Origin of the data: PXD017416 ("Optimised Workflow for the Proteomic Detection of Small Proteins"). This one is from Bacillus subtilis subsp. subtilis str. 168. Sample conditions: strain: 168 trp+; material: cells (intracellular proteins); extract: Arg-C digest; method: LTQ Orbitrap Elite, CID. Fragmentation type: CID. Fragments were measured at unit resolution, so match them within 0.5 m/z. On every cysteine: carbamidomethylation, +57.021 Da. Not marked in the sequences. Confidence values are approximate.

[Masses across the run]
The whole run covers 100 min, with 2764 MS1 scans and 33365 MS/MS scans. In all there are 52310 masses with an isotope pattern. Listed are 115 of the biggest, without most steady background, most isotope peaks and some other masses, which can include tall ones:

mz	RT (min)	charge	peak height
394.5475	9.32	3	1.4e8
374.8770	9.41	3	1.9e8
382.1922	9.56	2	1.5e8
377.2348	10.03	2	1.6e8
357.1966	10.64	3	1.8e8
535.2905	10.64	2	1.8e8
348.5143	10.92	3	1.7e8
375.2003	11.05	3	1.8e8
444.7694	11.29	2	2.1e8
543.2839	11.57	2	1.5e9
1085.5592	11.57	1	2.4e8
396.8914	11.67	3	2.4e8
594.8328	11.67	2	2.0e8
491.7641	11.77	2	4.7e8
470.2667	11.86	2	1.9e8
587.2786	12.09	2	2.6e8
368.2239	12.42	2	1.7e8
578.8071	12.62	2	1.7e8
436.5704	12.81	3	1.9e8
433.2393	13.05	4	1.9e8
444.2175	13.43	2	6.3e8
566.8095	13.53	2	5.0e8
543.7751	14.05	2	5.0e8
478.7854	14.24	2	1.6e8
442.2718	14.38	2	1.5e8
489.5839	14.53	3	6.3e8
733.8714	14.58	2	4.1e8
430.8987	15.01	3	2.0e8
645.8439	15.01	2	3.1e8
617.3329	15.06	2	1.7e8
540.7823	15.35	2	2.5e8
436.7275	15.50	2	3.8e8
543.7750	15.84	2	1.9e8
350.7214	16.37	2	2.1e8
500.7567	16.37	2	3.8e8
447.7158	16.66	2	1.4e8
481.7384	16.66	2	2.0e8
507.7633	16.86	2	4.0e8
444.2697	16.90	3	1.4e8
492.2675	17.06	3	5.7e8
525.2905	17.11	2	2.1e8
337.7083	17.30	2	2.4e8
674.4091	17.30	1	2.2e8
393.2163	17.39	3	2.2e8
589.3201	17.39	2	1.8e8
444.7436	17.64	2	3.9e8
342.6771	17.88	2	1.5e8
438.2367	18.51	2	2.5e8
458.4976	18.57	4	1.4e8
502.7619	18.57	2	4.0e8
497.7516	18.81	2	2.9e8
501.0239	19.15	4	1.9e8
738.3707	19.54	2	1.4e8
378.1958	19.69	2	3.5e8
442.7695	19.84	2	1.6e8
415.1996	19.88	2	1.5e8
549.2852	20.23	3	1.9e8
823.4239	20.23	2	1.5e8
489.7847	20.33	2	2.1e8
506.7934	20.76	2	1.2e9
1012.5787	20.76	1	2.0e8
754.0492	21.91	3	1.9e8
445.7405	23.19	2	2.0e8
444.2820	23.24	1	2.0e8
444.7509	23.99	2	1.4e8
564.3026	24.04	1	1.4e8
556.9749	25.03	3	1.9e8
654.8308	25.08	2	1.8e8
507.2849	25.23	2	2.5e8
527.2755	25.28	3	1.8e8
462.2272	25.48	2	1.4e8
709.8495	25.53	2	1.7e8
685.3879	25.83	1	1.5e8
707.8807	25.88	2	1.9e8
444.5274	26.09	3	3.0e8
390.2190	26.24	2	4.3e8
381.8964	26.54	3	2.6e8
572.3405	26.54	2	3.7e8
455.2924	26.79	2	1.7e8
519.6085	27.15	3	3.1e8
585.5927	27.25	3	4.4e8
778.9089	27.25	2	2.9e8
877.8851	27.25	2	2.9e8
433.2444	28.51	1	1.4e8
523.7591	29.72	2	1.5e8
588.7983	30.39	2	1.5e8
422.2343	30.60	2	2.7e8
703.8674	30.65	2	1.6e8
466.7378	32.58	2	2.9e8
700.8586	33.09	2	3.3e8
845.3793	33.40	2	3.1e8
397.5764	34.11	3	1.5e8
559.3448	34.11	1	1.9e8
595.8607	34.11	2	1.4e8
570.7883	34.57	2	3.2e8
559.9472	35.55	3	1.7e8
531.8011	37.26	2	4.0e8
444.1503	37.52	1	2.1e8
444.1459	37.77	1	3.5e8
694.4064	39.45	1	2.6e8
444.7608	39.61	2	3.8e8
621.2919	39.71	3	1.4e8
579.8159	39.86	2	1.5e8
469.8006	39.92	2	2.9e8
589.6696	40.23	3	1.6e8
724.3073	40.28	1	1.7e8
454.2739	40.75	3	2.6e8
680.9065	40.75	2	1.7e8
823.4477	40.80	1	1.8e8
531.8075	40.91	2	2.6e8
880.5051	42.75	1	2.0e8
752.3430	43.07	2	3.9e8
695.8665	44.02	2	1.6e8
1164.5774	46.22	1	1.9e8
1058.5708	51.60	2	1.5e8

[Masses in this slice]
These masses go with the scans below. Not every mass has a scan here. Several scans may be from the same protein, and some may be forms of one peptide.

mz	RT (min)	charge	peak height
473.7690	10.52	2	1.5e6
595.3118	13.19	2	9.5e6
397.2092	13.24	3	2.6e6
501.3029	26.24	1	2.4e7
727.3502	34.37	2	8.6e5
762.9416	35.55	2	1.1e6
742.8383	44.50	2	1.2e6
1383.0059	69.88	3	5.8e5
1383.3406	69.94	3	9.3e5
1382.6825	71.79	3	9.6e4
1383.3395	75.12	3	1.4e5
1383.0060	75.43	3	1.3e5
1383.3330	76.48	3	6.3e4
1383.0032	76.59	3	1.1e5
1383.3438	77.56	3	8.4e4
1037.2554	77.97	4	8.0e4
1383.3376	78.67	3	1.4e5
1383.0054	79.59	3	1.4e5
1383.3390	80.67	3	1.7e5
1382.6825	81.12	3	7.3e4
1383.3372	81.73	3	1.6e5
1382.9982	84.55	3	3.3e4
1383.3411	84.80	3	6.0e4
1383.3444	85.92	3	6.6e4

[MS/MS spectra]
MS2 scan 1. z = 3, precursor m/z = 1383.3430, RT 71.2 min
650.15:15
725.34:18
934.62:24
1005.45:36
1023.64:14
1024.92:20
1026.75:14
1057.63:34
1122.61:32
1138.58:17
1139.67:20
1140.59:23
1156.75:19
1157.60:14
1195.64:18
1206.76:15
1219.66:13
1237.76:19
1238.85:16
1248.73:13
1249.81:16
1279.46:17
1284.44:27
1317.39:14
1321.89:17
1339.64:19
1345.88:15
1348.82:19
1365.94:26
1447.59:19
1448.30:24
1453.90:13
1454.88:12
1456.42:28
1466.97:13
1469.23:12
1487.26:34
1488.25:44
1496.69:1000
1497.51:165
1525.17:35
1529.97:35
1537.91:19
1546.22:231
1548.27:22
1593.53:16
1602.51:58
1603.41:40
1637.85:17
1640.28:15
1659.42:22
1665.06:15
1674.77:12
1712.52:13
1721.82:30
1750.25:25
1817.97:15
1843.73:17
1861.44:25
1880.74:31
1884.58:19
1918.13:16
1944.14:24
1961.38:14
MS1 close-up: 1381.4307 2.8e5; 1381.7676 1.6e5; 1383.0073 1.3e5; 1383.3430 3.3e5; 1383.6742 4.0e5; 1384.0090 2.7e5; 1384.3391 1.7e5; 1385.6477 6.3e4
Interpretation: ANQNSSNDLLVPGAAQ(+0.98)AIDQ(+0.98)MKLEIASEFGVNLGADTTSR
Estimated confidence: 80%
Source protein: Small, acid-soluble spore protein B (sspB, P04832), if the peptide is right
Ion assignments: y29^2+ (1496.69) | y30^2+ (1546.22) | b20^2+ (1005.45) | b29^2+ (1529.97) | b10 (1057.63) | b33^2+ (1721.82) | b28^2+ (1456.42) | y24^2+ (1284.44) | b34^2+ (1750.25) | b38^2+ (1944.14) | y28^2+ (1448.30) | y9 (934.62) | y32^2+ (1659.42) | b11-NH3 (1139.67)

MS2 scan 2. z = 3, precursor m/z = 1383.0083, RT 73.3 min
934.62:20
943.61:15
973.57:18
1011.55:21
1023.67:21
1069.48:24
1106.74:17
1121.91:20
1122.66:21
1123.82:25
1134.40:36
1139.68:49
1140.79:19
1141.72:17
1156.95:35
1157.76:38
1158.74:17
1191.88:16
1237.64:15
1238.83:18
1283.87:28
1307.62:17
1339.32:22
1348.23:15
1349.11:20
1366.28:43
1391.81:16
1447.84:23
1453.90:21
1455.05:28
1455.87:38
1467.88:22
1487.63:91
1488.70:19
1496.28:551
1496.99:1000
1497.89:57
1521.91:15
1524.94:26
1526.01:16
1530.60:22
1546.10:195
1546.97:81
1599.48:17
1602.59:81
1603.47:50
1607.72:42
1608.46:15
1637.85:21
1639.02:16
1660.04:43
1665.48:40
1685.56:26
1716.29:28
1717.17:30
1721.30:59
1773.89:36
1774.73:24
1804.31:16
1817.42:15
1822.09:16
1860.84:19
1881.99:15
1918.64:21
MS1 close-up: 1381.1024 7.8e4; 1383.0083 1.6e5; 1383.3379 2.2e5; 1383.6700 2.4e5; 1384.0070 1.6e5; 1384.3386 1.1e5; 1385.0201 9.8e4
Interpretation: ANQNSSNDLLVPGAAQAIDQ(+0.98)MKLEIASEFGVNLGADTTSR
Estimated confidence: 45%
Lower-ranked matches: ANQNSSNDLLVPGAAQ(+0.98)AIDQMKLEIASEFGVNLGADTTSR 35%
The peaks do not settle the modification site.
Source protein: Small, acid-soluble spore protein B (sspB, P04832), if the peptide is right
Ion assignments (top candidate): y29^2+ (1496.28) | y30^2+ (1546.10) | y29-H2O^2+ (1487.63) | y31^2+ (1602.59) | b33^2+ (1721.30) | b11-NH3 (1139.68) | b31^2+ (1607.72) | b28^2+ (1455.87) | y34^2+ (1773.89) | y15 (1524.94) | y28^2+ (1447.84) | y16 (1637.85) | y14 (1453.90) | y9 (934.62) | b11-NH3 iso1 (1140.79) | y16 iso1 (1639.02) | y15 iso1 (1526.01)

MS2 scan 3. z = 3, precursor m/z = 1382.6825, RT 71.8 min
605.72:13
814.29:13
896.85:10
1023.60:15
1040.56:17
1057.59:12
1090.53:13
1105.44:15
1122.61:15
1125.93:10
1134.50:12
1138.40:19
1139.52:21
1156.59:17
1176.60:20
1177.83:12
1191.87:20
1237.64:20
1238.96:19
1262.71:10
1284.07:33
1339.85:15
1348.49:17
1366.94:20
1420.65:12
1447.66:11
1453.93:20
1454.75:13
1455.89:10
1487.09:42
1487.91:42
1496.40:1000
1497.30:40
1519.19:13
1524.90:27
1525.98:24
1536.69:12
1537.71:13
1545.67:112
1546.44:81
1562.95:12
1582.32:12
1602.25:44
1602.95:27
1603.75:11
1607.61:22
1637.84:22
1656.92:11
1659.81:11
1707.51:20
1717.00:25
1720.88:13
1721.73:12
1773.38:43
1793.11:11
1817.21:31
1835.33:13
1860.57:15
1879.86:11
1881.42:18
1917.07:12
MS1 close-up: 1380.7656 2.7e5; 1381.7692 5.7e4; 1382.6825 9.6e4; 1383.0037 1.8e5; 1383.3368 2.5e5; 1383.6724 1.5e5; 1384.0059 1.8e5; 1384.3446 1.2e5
Interpretation: ANQNSSNDLLVPGAAQAIDQMKLEIASEFGVNLGADTTSR
Estimated confidence: 90%
Source protein: Small, acid-soluble spore protein B (sspB, P04832)
Ion assignments: y30^2+ (1545.67) | y31^2+ (1602.25) | y34^2+ (1773.38) | y29-H2O^2+ (1487.09) | y24^2+ (1284.07) | y15 (1524.90) | y15 iso1 (1525.98) | y16 (1637.84) | y22^2+ (1191.87) | y14 (1453.93) | y14 iso1 (1454.75)

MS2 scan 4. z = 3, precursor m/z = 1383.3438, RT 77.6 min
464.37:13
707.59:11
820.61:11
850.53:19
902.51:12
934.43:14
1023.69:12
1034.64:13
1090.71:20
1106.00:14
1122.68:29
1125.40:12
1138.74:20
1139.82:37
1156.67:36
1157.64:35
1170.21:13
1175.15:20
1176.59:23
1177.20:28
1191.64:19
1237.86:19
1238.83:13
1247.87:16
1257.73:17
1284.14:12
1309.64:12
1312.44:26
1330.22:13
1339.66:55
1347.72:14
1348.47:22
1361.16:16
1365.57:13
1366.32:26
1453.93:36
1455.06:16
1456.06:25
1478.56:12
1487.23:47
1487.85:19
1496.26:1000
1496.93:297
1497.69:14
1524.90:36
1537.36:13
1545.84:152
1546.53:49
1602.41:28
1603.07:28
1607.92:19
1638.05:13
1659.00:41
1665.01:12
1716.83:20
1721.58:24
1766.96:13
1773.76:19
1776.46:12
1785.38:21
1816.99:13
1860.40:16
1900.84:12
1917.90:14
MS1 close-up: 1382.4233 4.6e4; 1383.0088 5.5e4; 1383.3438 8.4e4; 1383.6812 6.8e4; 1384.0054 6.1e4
Interpretation: ANQN(+0.98)SSNDLLVPGAAQ(+0.98)AIDQMKLEIASEFGVNLGADTTSR
Estimated confidence: 30%
Lower-ranked matches: ANQN(+0.98)SSNDLLVPGAAQAIDQ(+0.98)MKLEIASEFGVNLGADTTSR 20%; ANQ(+0.98)NSSNDLLVPGAAQ(+0.98)AIDQMKLEIASEFGVNLGADTTSR 10%; AN(+0.98)QNSSNDLLVPGAAQ(+0.98)AIDQMKLEIASEFGVNLGADTTSR 10%
The peaks do not settle the modification site.
Source protein: Small, acid-soluble spore protein B (sspB, P04832), if the peptide is right
Ion assignments (top candidate): y29^2+ (1496.26) | y30^2+ (1545.84) | y32^2+ (1659.00) | b11-H2O (1139.82) | y15 (1524.90) | y31^2+ (1602.41) | b33^2+ (1721.58) | b35^2+ (1785.38) | y11 (1090.71)

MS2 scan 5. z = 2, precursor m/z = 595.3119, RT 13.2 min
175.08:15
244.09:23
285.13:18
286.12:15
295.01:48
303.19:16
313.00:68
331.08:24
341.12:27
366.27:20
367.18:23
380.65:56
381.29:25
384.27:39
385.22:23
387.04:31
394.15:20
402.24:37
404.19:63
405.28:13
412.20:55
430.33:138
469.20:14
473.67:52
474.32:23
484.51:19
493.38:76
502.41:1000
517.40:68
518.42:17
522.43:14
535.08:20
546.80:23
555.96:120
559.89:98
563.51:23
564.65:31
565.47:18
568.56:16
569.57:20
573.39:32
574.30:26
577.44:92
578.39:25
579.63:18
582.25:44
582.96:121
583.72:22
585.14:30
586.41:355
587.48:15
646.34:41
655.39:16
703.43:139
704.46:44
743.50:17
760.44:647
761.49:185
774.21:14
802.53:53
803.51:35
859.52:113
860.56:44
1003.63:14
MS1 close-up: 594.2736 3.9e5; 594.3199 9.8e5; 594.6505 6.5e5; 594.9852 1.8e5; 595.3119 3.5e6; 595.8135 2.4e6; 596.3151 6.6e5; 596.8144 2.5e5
Interpretation: AN(+0.98)GSVGGEITKR
Estimated confidence: 99%
Source protein: Small, acid-soluble spore protein B (sspB, P04832) (or a close relative)
Ion assignments: y10^2+ (502.41) | y7 (760.44) | parent-H2O^2+ (586.41) | y7 iso1 (761.49) | y6 (703.43) | b5 or y8^2+ (430.33) | y8 (859.52) | y11^2+ (559.89) | y4 (517.40) | y3 (404.19) | b5-H2O (412.20) | y6 iso1 (704.46) | y8 iso1 (860.56) | y5 (646.34) | a5 (402.24) | b4 (331.08) | b3 (244.09) | y4 iso1 (518.42) | y3 iso1 (405.28)

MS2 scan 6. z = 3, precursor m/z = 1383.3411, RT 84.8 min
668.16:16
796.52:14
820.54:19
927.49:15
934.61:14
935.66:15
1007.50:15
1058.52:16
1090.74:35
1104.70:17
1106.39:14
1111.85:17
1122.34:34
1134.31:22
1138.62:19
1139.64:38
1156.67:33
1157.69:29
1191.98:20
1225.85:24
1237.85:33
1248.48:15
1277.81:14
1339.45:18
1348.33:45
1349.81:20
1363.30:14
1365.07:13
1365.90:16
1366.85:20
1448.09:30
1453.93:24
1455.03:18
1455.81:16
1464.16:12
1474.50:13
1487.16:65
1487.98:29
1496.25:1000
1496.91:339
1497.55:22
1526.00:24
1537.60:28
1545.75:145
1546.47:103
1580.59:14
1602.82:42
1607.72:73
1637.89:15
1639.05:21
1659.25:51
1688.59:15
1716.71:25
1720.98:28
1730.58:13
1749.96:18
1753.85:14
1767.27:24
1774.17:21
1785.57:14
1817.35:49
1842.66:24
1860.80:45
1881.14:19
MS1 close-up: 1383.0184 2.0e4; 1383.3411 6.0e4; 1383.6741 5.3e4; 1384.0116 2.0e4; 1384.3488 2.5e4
Interpretation: ANQNSSN(+0.98)DLLVPGAAQAIDQ(+0.98)MKLEIASEFGVNLGADTTSR
Estimated confidence: 35%
Lower-ranked matches: ANQNSSNDLLVPGAAQ(+0.98)AIDQ(+0.98)MKLEIASEFGVNLGADTTSR 20%; ANQNSSN(+0.98)DLLVPGAAQ(+0.98)AIDQMKLEIASEFGVNLGADTTSR 15%
The peaks do not settle the modification site.
Source protein: Small, acid-soluble spore protein B (sspB, P04832), if the peptide is right
Ion assignments (top candidate): y29^2+ (1496.25) | y30^2+ (1545.75) | y32^2+ (1659.25) | b11-H2O (1139.64) | y11 (1090.74) | y12 (1237.85) | y33^2+ (1716.71) | y17 (1767.27) | y34^2+ (1774.17) | b23^2+ (1191.98) | y13-NH3 (1349.81)

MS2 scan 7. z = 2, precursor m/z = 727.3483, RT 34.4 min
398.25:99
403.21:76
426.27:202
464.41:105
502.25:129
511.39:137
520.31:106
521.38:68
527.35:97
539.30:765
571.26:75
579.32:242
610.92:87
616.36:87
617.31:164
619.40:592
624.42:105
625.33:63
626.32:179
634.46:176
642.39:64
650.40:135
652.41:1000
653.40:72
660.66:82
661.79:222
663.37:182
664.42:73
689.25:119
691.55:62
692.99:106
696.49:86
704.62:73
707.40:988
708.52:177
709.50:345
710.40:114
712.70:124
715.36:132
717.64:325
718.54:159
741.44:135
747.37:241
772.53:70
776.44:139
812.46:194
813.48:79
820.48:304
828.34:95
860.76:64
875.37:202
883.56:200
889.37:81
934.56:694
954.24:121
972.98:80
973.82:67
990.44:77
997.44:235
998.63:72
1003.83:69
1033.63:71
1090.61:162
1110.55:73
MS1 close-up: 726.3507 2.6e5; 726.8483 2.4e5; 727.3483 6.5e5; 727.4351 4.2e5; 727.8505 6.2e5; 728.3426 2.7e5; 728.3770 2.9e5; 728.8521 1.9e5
Interpretation: SEFGVNLGADTTSR
Estimated confidence: 99%
Source protein: Small, acid-soluble spore protein B (sspB, P04832) (or a close relative)
Ion assignments: y7 (707.40) | y9 (934.56) | y12^2+ (619.40) | y8 (820.48) | y5 (579.32) | b7 (747.37) | b9 (875.37) | y7 iso1 (708.52) | b6 (634.46) | b6-NH3 (617.31) | y11 (1090.61) | a8 (776.44) | y6 (650.40) | b5-H2O (502.25) | b5 (520.31) | y4 (464.41) | b6-H2O (616.36) | b10 (990.44) | b4-H2O (403.21) | y10 (1033.63)

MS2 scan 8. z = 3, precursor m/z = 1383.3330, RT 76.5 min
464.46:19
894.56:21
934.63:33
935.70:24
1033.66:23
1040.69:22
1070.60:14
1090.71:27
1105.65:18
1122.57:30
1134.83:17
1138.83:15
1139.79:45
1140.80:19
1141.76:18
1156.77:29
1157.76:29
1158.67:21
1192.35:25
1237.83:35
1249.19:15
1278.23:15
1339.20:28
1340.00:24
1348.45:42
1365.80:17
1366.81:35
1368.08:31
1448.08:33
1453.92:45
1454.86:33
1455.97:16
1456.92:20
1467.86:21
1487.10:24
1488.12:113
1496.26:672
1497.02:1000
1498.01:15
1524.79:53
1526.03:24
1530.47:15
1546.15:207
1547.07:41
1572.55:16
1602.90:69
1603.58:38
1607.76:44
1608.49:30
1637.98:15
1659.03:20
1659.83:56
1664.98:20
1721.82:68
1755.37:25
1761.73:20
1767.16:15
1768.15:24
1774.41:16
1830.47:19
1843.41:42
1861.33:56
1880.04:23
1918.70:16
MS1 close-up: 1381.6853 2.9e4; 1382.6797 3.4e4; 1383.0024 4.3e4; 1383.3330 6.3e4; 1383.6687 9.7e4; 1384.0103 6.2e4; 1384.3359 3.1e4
Interpretation: ANQNSSNDLLVPGAAQ(+0.98)AIDQ(+0.98)MKLEIASEFGVNLGADTTSR
Estimated confidence: 35%
Lower-ranked matches: ANQNSSN(+0.98)DLLVPGAAQAIDQ(+0.98)MKLEIASEFGVNLGADTTSR 5%
The peaks do not settle the modification site.
Source protein: Small, acid-soluble spore protein B (sspB, P04832), if the peptide is right
Ion assignments (top candidate): y29^2+ (1497.02) | y30^2+ (1546.15) | y29-H2O^2+ (1488.12) | y31^2+ (1602.90) | y36^2+ (1861.33) | y15 (1524.79) | b11-NH3 (1139.79) | y14 (1453.92) | b26^2+ (1348.45) | y13 (1366.81) | y12 (1237.83) | y9 (934.63) | y14 iso1 (1454.86) | b11 (1156.77) | y11 (1090.71) | y9 iso1 (935.70) | y18 (1880.04) | y10 (1033.66) | b10-NH3 (1040.69) | b32^2+ (1664.98) | b11-NH3 iso1 (1140.80) | y16 (1637.98)

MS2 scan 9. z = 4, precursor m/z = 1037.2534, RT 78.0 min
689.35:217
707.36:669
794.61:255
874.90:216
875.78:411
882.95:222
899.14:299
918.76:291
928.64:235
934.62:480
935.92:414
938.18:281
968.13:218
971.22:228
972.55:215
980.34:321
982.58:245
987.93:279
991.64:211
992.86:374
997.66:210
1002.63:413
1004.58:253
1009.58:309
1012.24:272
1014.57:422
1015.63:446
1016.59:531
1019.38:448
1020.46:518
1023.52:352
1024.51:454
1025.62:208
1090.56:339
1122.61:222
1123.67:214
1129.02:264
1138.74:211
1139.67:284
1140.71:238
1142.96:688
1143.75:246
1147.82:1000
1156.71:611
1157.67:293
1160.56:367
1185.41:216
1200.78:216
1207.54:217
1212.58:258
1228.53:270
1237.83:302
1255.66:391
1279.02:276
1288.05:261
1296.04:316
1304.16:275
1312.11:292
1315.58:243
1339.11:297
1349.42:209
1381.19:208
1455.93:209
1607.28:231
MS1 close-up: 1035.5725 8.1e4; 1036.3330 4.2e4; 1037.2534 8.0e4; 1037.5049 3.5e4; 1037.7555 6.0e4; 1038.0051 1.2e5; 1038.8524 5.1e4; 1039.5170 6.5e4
Against scan 7, the neutral mass is about 2692.30 Da heavier. Shared peaks include scan 7's y7, y9 and y11.
Interpretation: ANQNSSNDLLVPGAAQAIDQMKLEIASEFGVNLGADTTSR
Estimated confidence: 90%
Source protein: Small, acid-soluble spore protein B (sspB, P04832)
Ion assignments: y7 (707.36) | b11 (1156.71) | y9 (934.62) | y11 (1090.56) | y12 (1237.83) | y25^3+ (899.14) | b11 iso1 (1157.67) | b25^2+ (1312.11) | b11-NH3 (1139.67) | b20^2+ or y19^2+ (1004.58) | b11-NH3 iso1 (1140.71) | b31^2+ (1607.28) | y7-H2O (689.35)

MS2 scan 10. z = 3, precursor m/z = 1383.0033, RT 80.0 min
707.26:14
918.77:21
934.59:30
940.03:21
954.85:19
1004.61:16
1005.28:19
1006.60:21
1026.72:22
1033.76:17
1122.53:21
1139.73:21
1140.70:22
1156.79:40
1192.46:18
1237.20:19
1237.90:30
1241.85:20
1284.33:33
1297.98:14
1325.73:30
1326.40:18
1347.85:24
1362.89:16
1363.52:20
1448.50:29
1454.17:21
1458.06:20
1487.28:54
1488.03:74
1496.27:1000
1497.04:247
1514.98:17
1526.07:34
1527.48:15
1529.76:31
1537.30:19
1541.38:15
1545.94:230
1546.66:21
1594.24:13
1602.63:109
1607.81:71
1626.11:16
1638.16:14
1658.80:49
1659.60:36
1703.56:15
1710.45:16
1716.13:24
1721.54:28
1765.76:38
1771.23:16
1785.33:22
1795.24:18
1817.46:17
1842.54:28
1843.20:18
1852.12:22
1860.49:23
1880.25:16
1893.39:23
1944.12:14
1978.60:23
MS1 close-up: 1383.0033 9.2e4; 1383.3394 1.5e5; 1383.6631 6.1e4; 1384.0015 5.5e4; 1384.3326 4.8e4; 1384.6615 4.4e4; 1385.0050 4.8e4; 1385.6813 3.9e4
Compared with scan 3, the neutral mass is about 0.96 Da heavier. Recurring here: that scan's y24^2+, y30^2+ and y31^2+.
Interpretation: ANQNSSNDLLVPGAAQAIDQ(+0.98)MKLEIASEFGVNLGADTTSR
Estimated confidence: 50%
Lower-ranked matches: ANQNSSNDLLVPGAAQ(+0.98)AIDQMKLEIASEFGVNLGADTTSR 35%
The peaks do not settle the modification site.
Source protein: Small, acid-soluble spore protein B (sspB, P04832)
Ion assignments (top candidate): y29^2+ (1496.27) | y30^2+ (1545.94) | y31^2+ (1602.63) | b11 (1156.79) | y24^2+ (1284.33) | y9 (934.59) | y12 (1237.90) | b36^2+ (1842.54) | b26^2+ (1347.85) | y36^2+ (1860.49) | b37^2+ (1893.39) | b35^2+ (1785.33) | b11-NH3 (1139.73)

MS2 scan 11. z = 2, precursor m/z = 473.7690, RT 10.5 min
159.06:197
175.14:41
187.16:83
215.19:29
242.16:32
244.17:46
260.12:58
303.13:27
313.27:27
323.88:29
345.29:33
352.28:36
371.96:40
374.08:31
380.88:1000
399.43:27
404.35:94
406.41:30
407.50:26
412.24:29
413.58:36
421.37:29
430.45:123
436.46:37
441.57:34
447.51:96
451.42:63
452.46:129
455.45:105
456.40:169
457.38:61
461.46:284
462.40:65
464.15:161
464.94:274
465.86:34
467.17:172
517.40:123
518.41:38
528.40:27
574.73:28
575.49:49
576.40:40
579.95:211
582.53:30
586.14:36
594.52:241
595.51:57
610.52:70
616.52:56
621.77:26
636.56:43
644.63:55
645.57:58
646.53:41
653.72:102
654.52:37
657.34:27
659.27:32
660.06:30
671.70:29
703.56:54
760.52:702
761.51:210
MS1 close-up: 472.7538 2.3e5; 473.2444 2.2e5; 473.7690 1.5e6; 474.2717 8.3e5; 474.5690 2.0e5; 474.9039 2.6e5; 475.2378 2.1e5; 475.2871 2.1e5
Against scan 5, the neutral mass is about 243.09 Da lighter. The peaks in common include that scan's y3, y4, y6 and y7. Shifted by that mass, divided by the ion's charge: scan 5's y10^2+ to 380.88 (y7^2+ here).
Interpretation: SVGGEITKR
Estimated confidence: 99%
Source protein: Small, acid-soluble spore protein B (sspB, P04832) (or a close relative)
Ion assignments: y7^2+ (380.88) | y7 (760.52) | parent-H2O^2+ (464.94) | y7 iso1 (761.51) | a2 (159.06) | y8^2+ or b5 (430.45) | y4 (517.40) | y3 (404.35) | b2 (187.16) | y6 (703.56) | b3 (244.17) | y1 (175.14) | y4 iso1 (518.41) | b5-H2O (412.24)

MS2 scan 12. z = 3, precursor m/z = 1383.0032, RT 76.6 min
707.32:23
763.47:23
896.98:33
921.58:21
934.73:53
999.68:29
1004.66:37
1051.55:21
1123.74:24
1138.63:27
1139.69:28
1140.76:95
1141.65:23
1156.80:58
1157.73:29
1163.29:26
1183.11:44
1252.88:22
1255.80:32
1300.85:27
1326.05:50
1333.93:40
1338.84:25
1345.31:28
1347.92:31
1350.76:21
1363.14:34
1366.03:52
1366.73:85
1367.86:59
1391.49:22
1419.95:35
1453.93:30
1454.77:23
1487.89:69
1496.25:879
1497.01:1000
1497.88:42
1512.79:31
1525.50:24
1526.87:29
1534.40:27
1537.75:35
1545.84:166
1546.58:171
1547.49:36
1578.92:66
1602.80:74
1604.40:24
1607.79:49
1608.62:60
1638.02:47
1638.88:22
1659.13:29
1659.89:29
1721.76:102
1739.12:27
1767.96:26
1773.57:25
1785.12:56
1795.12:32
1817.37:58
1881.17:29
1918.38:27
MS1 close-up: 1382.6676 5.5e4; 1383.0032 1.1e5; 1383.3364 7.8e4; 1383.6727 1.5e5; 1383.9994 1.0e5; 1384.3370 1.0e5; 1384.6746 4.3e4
Interpretation: ANQNSSNDLLVPGAAQAIDQMKLEIASEFGVN(+0.98)LGADTTSR
Estimated confidence: 25%
Lower-ranked matches: ANQNSSNDLLVPGAAQ(+0.98)AIDQMKLEIASEFGVNLGADTTSR 20%; ANQNSSNDLLVPGAAQAIDQ(+0.98)MKLEIASEFGVNLGADTTSR 20%
The peaks do not settle the modification site.
Source protein: Small, acid-soluble spore protein B (sspB, P04832), if the peptide is right
Ion assignments (top candidate): y29^2+ (1496.25) | y30^2+ (1545.84) | b35^2+ (1785.12) | b20^2+ (1004.66) | y32^2+ (1659.13) | y17 (1767.96) | y34^2+ (1773.57) | y7 (707.32)

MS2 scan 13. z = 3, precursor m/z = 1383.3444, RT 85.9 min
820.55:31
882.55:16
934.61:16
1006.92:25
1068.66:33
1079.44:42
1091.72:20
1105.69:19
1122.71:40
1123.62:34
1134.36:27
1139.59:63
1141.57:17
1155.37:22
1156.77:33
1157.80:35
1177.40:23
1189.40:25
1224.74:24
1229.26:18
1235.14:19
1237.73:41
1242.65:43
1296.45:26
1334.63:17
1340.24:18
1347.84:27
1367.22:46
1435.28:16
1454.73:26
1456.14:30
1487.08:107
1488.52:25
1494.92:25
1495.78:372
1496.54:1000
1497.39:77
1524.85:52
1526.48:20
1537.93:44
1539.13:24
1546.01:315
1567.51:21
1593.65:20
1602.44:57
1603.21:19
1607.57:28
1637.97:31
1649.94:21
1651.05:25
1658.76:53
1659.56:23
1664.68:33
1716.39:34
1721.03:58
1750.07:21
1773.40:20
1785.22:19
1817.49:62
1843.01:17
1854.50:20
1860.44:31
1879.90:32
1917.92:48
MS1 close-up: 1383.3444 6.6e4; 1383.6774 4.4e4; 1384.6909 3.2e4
Interpretation: ANQN(+0.98)SSNDLLVPGAAQAIDQ(+0.98)MKLEIASEFGVNLGADTTSR
Estimated confidence: 25%
Lower-ranked matches: ANQN(+0.98)SSNDLLVPGAAQ(+0.98)AIDQMKLEIASEFGVNLGADTTSR 20%; ANQNSSN(+0.98)DLLVPGAAQAIDQ(+0.98)MKLEIASEFGVNLGADTTSR 10%; ANQ(+0.98)NSSNDLLVPGAAQAIDQ(+0.98)MKLEIASEFGVNLGADTTSR 10%
The peaks do not settle the modification site.
Source protein: Small, acid-soluble spore protein B (sspB, P04832), if the peptide is right
Ion assignments (top candidate): y29^2+ (1496.54) | y30^2+ (1546.01) | y29-H2O^2+ (1487.08) | b11-H2O (1139.59) | y31^2+ (1602.44) | y15 (1524.85) | b11 (1157.80) | y33^2+ (1716.39) | y18 (1879.90) | y16 (1637.97) | y8 (820.55) | y36^2+ (1860.44)

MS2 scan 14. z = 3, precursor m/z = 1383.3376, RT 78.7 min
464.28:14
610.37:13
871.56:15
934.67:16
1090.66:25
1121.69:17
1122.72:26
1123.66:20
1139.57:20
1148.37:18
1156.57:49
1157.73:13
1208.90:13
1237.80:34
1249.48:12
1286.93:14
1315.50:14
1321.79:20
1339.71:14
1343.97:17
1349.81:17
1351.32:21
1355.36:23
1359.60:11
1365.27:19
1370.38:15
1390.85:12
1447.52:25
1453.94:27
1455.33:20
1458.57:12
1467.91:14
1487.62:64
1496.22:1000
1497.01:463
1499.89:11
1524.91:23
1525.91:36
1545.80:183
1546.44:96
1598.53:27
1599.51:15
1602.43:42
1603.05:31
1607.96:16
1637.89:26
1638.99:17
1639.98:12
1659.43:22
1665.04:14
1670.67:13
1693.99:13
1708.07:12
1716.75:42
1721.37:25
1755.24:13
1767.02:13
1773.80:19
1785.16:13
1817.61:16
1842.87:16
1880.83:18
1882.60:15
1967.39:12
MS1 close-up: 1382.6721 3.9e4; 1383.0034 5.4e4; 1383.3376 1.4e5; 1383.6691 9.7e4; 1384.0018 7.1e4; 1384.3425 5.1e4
Interpretation: ANQNSSN(+0.98)DLLVPGAAQAIDQ(+0.98)MKLEIASEFGVNLGADTTSR
Estimated confidence: 30%
Lower-ranked matches: ANQNSSN(+0.98)DLLVPGAAQ(+0.98)AIDQMKLEIASEFGVNLGADTTSR 20%; ANQNSSNDLLVPGAAQ(+0.98)AIDQ(+0.98)MKLEIASEFGVNLGADTTSR 15%; AN(+0.98)QNSSNDLLVPGAAQAIDQ(+0.98)MKLEIASEFGVNLGADTTSR 5%
The peaks do not settle the modification site.
Source protein: Small, acid-soluble spore protein B (sspB, P04832), if the peptide is right
Ion assignments (top candidate): y29^2+ (1496.22) | y30^2+ (1545.80) | y29-H2O^2+ (1487.62) | y31^2+ (1602.43) | y33^2+ (1716.75) | y16 (1637.89) | b28-H2O^2+ (1447.52) | y11 (1090.66) | b33^2+ (1721.37) | y15 (1524.91) | y38^3+ (1321.79) | y16 iso1 (1638.99)

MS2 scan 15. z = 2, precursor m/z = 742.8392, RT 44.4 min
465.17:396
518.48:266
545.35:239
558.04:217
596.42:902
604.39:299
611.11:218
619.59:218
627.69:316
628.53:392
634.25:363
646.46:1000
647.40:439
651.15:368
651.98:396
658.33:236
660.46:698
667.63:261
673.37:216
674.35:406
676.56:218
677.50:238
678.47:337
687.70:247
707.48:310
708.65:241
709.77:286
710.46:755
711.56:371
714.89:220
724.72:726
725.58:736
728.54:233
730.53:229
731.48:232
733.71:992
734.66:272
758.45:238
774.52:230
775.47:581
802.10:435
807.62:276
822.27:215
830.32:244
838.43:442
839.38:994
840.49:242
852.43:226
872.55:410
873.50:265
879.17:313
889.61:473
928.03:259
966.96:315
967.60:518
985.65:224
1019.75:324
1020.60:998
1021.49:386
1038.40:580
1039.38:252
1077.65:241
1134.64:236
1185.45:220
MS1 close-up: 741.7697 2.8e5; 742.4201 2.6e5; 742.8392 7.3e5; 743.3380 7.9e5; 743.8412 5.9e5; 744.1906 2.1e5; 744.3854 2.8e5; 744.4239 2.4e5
Interpretation: LVSFAEQNMGGGQF
Estimated confidence: 99%
Source protein: a variant or close relative of Small, acid-soluble spore protein B (sspB, P04832)
Ion assignments: b9 (1020.60) | parent-H2O^2+ (733.71) | y6 (596.42) | y7 (710.46) | b7 (775.47) | y10 (1038.40) | y9 (967.60) | b8 (889.61) | y8 (838.43) | y5 (465.17) | b9 iso1 (1021.49) | y7 iso1 (711.56) | b5 (518.48) | y10 iso1 (1039.38) | b10 (1077.65) | b7-NH3 (758.45) | b11 (1134.64) | y11 (1185.45) | a6 (619.59)

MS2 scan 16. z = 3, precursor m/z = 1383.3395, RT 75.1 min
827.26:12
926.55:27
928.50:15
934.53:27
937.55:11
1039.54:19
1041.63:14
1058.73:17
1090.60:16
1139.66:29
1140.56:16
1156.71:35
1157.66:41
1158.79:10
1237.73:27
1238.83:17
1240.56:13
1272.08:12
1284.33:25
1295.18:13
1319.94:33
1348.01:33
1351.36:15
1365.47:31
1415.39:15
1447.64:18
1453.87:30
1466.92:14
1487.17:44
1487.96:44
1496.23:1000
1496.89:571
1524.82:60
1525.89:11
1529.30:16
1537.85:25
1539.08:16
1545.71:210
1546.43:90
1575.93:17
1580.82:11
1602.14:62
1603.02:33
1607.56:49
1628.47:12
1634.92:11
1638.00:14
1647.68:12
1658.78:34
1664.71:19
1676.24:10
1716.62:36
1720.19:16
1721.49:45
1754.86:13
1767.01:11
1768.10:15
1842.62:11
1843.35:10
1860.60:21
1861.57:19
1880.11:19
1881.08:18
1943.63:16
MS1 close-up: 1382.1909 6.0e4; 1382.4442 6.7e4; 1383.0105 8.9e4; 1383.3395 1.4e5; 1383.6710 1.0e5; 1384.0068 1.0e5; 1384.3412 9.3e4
Interpretation: AN(+0.98)QNSSNDLLVPGAAQAIDQ(+0.98)MKLEIASEFGVNLGADTTSR
Estimated confidence: 15%
Lower-ranked matches: ANQN(+0.98)SSNDLLVPGAAQAIDQ(+0.98)MKLEIASEFGVNLGADTTSR 15%; ANQ(+0.98)NSSNDLLVPGAAQAIDQ(+0.98)MKLEIASEFGVNLGADTTSR 15%; ANQNSSN(+0.98)DLLVPGAAQAIDQ(+0.98)MKLEIASEFGVNLGADTTSR 10%
The peaks do not settle the modification site.
Source protein: Small, acid-soluble spore protein B (sspB, P04832), if the peptide is right
Ion assignments (top candidate): y29^2+ (1496.23) | y30^2+ (1545.71) | y15 (1524.82) | b33^2+ (1721.49) | b11 (1157.66) | y33^2+ (1716.62) | b11-H2O (1139.66) | y9 (934.53) | y12 (1237.73) | y24^2+ (1284.33) | y36^2+ (1860.60) | y12 iso1 (1238.83) | b11-H2O iso1 (1140.56) | y15 iso1 (1525.89) | b11 iso1 (1158.79)

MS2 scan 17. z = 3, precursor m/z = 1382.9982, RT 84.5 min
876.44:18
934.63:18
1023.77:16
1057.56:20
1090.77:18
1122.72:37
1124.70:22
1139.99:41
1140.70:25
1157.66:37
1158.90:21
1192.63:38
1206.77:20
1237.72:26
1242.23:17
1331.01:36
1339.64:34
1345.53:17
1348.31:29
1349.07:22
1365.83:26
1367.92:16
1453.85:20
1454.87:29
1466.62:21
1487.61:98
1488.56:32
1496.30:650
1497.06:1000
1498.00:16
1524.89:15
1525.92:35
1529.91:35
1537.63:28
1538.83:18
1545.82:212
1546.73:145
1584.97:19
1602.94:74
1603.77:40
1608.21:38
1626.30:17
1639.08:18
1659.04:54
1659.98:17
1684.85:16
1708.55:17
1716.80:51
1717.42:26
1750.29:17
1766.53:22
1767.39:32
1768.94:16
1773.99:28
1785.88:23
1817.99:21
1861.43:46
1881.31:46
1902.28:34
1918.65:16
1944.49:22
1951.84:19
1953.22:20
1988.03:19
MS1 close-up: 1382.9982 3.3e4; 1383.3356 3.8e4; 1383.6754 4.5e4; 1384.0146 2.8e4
Interpretation: ANQNSSNDLLVPGAAQAIDQ(+0.98)MKLEIASEFGVNLGADTTSR
Estimated confidence: 20%
Lower-ranked matches: ANQNSSNDLLVPGAAQ(+0.98)AIDQMKLEIASEFGVNLGADTTSR 20%
The peaks do not settle the modification site.
Source protein: Small, acid-soluble spore protein B (sspB, P04832), if the peptide is right
Ion assignments (top candidate): y29^2+ (1496.30) | y30^2+ (1545.82) | y29-H2O^2+ or y29-NH3^2+ (1487.61) | y32^2+ (1659.04) | y12 (1237.72) | b10 (1057.56)

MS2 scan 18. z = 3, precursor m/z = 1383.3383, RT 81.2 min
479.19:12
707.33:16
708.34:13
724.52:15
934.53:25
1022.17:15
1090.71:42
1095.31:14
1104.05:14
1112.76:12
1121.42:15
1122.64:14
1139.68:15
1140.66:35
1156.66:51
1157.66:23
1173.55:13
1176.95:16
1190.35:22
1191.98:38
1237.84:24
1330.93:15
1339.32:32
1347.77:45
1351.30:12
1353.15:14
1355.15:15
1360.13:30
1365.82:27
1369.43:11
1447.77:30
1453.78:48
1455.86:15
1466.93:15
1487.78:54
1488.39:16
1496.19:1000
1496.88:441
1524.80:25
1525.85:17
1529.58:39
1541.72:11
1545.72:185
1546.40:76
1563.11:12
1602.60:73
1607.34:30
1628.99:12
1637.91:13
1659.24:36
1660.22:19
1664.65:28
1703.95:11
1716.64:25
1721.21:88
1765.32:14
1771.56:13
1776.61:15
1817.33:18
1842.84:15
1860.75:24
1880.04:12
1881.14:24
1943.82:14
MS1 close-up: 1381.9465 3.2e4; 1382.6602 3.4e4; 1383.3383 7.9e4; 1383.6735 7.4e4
Interpretation: ANQNSSN(+0.98)DLLVPGAAQAIDQ(+0.98)MKLEIASEFGVNLGADTTSR
Estimated confidence: 30%
Lower-ranked matches: ANQNSSN(+0.98)DLLVPGAAQ(+0.98)AIDQMKLEIASEFGVNLGADTTSR 15%; AN(+0.98)QNSSNDLLVPGAAQAIDQ(+0.98)MKLEIASEFGVNLGADTTSR 10%; ANQ(+0.98)NSSNDLLVPGAAQAIDQ(+0.98)MKLEIASEFGVNLGADTTSR 10%
The peaks do not settle the modification site.
Source protein: Small, acid-soluble spore protein B (sspB, P04832), if the peptide is right
Ion assignments (top candidate): y29^2+ (1496.19) | y30^2+ (1545.72) | b33^2+ (1721.21) | y31^2+ (1602.60) | y11 (1090.71) | y32^2+ (1659.24) | b11-NH3 (1140.66) | b14-NH3 (1365.82) | y33^2+ (1716.64) | y15 (1524.80) | y9 (934.53) | b19 (1881.14) | y12 (1237.84) | b11 (1157.66) | y15 iso1 (1525.85)

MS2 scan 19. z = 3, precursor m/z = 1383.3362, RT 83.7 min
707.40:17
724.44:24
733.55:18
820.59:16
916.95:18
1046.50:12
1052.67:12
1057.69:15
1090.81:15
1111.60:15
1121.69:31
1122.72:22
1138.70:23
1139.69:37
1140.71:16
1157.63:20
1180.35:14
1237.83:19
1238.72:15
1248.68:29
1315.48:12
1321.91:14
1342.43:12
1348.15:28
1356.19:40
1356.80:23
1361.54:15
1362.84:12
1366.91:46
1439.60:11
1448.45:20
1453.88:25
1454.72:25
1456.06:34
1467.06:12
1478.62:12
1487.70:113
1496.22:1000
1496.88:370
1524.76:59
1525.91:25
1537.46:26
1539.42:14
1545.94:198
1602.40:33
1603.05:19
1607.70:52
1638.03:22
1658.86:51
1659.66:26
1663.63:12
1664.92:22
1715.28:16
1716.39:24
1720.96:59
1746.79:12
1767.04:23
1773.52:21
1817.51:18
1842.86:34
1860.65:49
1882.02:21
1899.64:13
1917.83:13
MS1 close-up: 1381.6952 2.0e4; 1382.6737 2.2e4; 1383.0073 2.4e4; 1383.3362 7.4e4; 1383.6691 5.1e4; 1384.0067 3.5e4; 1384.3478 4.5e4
Interpretation: ANQNSSN(+0.98)DLLVPGAAQAIDQ(+0.98)MKLEIASEFGVNLGADTTSR
Estimated confidence: 25%
Lower-ranked matches: ANQN(+0.98)SSNDLLVPGAAQAIDQ(+0.98)MKLEIASEFGVNLGADTTSR 20%; ANQNSSN(+0.98)DLLVPGAAQ(+0.98)AIDQMKLEIASEFGVNLGADTTSR 10%; ANQN(+0.98)SSNDLLVPGAAQ(+0.98)AIDQMKLEIASEFGVNLGADTTSR 10%
The peaks do not settle the modification site.
Source protein: Small, acid-soluble spore protein B (sspB, P04832), if the peptide is right
Ion assignments (top candidate): y29^2+ (1496.22) | y30^2+ (1545.94) | y29-H2O^2+ (1487.70) | y15 (1524.76) | y13 (1366.91) | b11-H2O (1139.69) | y31^2+ (1602.40) | y23^2+ (1248.68) | y15 iso1 (1525.91) | y33^2+ (1716.39) | y17 (1767.04) | b32^2+ (1664.92) | y16 (1638.03) | b11 (1157.63) | b11-H2O iso1 (1140.71)

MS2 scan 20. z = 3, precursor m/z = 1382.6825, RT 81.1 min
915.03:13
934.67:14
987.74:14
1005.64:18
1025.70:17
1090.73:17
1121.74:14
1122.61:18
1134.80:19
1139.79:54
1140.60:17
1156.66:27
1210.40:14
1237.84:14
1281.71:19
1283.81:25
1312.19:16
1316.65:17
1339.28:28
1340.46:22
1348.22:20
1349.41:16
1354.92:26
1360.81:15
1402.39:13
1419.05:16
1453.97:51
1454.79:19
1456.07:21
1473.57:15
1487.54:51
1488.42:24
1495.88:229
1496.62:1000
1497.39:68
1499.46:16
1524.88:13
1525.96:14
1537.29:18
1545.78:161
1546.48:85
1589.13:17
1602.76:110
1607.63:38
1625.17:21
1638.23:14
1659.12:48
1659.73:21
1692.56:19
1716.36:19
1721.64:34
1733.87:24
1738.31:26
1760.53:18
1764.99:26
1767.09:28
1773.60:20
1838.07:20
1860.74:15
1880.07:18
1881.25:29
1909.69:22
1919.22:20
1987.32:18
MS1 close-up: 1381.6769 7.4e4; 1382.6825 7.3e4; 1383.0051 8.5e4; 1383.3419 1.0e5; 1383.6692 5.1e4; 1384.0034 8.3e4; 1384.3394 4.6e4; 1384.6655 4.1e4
The same precursor as scan 3, but 9 min later. The peaks in common include that scan's y14, y24^2+ and y30^2+.
Interpretation: ANQNSSNDLLVPGAAQAIDQMKLEIASEFGVNLGADTTSR
Estimated confidence: 90%
Source protein: Small, acid-soluble spore protein B (sspB, P04832)
Ion assignments: y29^2+ (1495.88) | y30^2+ (1545.78) | b11-NH3 (1139.79) | y14 (1453.97) | y17 (1767.09) | b11 (1156.66) | b18 (1764.99) | y24^2+ (1283.81) | y14 iso1 (1454.79) | b11-NH3 iso1 (1140.60)

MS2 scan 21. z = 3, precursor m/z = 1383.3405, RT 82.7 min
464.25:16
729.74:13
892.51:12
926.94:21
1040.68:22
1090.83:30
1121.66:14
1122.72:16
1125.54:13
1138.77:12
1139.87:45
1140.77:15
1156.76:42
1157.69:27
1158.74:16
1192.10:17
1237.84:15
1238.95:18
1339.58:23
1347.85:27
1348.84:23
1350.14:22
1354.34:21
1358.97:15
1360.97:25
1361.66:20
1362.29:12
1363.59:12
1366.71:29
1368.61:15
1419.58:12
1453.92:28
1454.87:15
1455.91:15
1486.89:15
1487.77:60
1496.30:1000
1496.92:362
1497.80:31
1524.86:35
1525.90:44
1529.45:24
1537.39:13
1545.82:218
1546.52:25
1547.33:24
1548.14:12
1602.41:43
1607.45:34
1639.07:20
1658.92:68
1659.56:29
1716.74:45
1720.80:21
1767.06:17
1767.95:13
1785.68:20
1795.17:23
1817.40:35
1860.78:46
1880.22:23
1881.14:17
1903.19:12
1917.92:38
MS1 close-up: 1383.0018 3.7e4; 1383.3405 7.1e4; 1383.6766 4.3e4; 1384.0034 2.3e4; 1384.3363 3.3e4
Interpretation: ANQNSSNDLLVPGAAQAIDQ(+0.98)MKLEIASEFGVNLGADTTSR selected as M+1
Estimated confidence: 30%
Lower-ranked matches: ANQNSSN(+0.98)DLLVPGAAQAIDQ(+0.98)MKLEIASEFGVNLGADTTSR 20%; ANQNSSN(+0.98)DLLVPGAAQAIDQMKLEIASEFGVN(+0.98)LGADTTSR 15%; ANQNSSN(+0.98)DLLVPGAAQ(+0.98)AIDQMKLEIASEFGVNLGADTTSR 5%
Source protein: Small, acid-soluble spore protein B (sspB, P04832), if the peptide is right
Ion assignments (top candidate): y29^2+ (1496.30) | y30^2+ (1545.82) | y32^2+ (1658.92) | y36^2+ (1860.78) | y33^2+ (1716.74) | y31^2+ (1602.41) | b11 (1156.76) | y37^2+ (1917.92) | y15 (1524.86) | y35^2+ (1817.40) | b31^2+ (1607.45) | y11 (1090.83) | y13 (1366.71) | y14 (1453.92) | b26^2+ (1347.85) | b11 iso1 (1157.69) | b29^2+ (1529.45) | b10-NH3 (1040.68) | y14 iso1 (1454.87)

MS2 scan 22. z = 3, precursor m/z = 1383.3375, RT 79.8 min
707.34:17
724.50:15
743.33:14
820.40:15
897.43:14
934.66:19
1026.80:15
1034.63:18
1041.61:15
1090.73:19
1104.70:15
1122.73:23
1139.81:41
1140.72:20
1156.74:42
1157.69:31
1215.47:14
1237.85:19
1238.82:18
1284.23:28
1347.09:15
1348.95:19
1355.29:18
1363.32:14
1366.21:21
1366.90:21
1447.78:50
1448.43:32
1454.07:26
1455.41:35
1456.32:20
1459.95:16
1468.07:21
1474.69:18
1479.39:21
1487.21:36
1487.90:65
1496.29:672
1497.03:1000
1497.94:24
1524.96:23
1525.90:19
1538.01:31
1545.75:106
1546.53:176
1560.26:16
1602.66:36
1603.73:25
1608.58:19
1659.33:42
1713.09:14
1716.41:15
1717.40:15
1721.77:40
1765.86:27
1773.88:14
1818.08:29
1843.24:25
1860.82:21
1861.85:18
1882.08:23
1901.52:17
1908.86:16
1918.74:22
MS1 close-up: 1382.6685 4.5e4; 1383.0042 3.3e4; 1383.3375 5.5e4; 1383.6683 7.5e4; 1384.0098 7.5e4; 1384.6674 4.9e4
Interpretation: ANQNSSN(+0.98)DLLVPGAAQAIDQ(+0.98)MKLEIASEFGVNLGADTTSR
Estimated confidence: 35%
Lower-ranked matches: ANQNSSNDLLVPGAAQ(+0.98)AIDQ(+0.98)MKLEIASEFGVNLGADTTSR 15%; ANQNSSN(+0.98)DLLVPGAAQ(+0.98)AIDQMKLEIASEFGVNLGADTTSR 10%; AN(+0.98)QNSSNDLLVPGAAQAIDQ(+0.98)MKLEIASEFGVNLGADTTSR 5%
The peaks do not settle the modification site.
Source protein: Small, acid-soluble spore protein B (sspB, P04832), if the peptide is right
Ion assignments (top candidate): y29^2+ (1496.29) | y30^2+ (1545.75) | y32^2+ (1659.33) | b11-H2O (1139.81) | b33^2+ (1721.77) | y31^2+ (1602.66) | y24^2+ (1284.23) | b36^2+ (1843.24) | y15 (1524.96) | y13 (1366.90) | y15 iso1 (1525.90)

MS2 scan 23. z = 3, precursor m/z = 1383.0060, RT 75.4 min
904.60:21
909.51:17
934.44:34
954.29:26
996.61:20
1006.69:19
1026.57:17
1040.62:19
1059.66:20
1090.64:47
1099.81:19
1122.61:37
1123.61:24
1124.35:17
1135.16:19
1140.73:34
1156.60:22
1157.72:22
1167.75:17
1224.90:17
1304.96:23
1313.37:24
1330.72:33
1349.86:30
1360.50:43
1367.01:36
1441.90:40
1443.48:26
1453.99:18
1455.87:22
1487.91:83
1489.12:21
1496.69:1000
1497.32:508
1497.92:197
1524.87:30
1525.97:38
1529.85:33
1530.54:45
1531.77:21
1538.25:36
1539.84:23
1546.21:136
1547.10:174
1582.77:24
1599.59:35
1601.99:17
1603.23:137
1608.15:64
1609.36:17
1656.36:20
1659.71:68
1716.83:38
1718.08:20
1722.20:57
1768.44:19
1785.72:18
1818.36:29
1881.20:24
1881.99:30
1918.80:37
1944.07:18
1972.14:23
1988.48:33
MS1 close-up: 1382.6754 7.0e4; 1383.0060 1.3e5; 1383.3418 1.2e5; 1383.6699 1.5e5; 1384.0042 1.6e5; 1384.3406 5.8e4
Interpretation: ANQNSSNDLLVPGAAQ(+0.98)AIDQMKLEIASEFGVNLGADTTSR
Estimated confidence: 40%
Lower-ranked matches: ANQNSSNDLLVPGAAQAIDQ(+0.98)MKLEIASEFGVNLGADTTSR 35%
The peaks do not settle the modification site.
Source protein: Small, acid-soluble spore protein B (sspB, P04832), if the peptide is right
Ion assignments (top candidate): y29^2+ (1496.69) | y30^2+ (1546.21) | y11 (1090.64) | y9 (934.44) | y15 (1524.87) | b28^2+ (1455.87) | b11 (1156.60)

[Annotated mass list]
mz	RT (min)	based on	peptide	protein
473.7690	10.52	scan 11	SVGGEITKR	sspB (or a close relative)
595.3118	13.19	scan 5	AN(+0.98)GSVGGEITKR	sspB (or a close relative)
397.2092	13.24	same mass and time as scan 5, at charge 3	AN(+0.98)GSVGGEITKR	sspB (or a close relative)
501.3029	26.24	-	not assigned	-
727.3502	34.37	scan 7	SEFGVNLGADTTSR	sspB (or a close relative)
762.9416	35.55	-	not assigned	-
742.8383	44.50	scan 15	LVSFAEQNMGGGQF	a variant or close relative of sspB
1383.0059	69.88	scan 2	ANQNSSNDLLVPGAAQAIDQ(+0.98)MKLEIASEFGVNLGADTTSR (only a guess)	sspB, if the peptide is right
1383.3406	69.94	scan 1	ANQNSSNDLLVPGAAQ(+0.98)AIDQ(+0.98)MKLEIASEFGVNLGADTTSR (uncertain)	sspB, if the peptide is right
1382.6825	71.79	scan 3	ANQNSSNDLLVPGAAQAIDQMKLEIASEFGVNLGADTTSR	sspB
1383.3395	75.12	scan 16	AN(+0.98)QNSSNDLLVPGAAQAIDQ(+0.98)MKLEIASEFGVNLGADTTSR (only a guess)	sspB, if the peptide is right
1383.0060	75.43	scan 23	ANQNSSNDLLVPGAAQ(+0.98)AIDQMKLEIASEFGVNLGADTTSR (only a guess)	sspB, if the peptide is right
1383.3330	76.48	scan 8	ANQNSSNDLLVPGAAQ(+0.98)AIDQ(+0.98)MKLEIASEFGVNLGADTTSR (only a guess)	sspB, if the peptide is right
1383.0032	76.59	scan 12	ANQNSSNDLLVPGAAQAIDQMKLEIASEFGVN(+0.98)LGADTTSR (only a guess)	sspB, if the peptide is right
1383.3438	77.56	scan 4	ANQN(+0.98)SSNDLLVPGAAQ(+0.98)AIDQMKLEIASEFGVNLGADTTSR (only a guess)	sspB, if the peptide is right
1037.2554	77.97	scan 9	ANQNSSNDLLVPGAAQAIDQMKLEIASEFGVNLGADTTSR	sspB
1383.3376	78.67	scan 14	ANQNSSN(+0.98)DLLVPGAAQAIDQ(+0.98)MKLEIASEFGVNLGADTTSR (only a guess)	sspB, if the peptide is right
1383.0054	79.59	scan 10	ANQNSSNDLLVPGAAQAIDQ(+0.98)MKLEIASEFGVNLGADTTSR (site uncertain)	sspB
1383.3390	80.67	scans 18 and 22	ANQNSSN(+0.98)DLLVPGAAQAIDQ(+0.98)MKLEIASEFGVNLGADTTSR (only a guess)	sspB, if the peptide is right
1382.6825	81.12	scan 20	ANQNSSNDLLVPGAAQAIDQMKLEIASEFGVNLGADTTSR	sspB
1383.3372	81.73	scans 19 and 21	ANQNSSNDLLVPGAAQAIDQ(+0.98)MKLEIASEFGVNLGADTTSR selected as M+1 (only a guess)	sspB, if the peptide is right
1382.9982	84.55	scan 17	ANQNSSNDLLVPGAAQAIDQ(+0.98)MKLEIASEFGVNLGADTTSR (only a guess)	sspB, if the peptide is right
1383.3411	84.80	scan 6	ANQNSSN(+0.98)DLLVPGAAQAIDQ(+0.98)MKLEIASEFGVNLGADTTSR (only a guess)	sspB, if the peptide is right
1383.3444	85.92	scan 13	ANQN(+0.98)SSNDLLVPGAAQAIDQ(+0.98)MKLEIASEFGVNLGADTTSR (only a guess)	sspB, if the peptide is right

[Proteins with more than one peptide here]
- Scans 3, 5, 7, 9, 10, 11, 15 and 20: 5 peptides of Small, acid-soluble spore protein B (sspB, P04832) or of its close relatives. Scans 1, 2, 4, 6, 8, 12, 13, 14, 16, 17, 18, 19, 21, 22 and 23 may belong here too.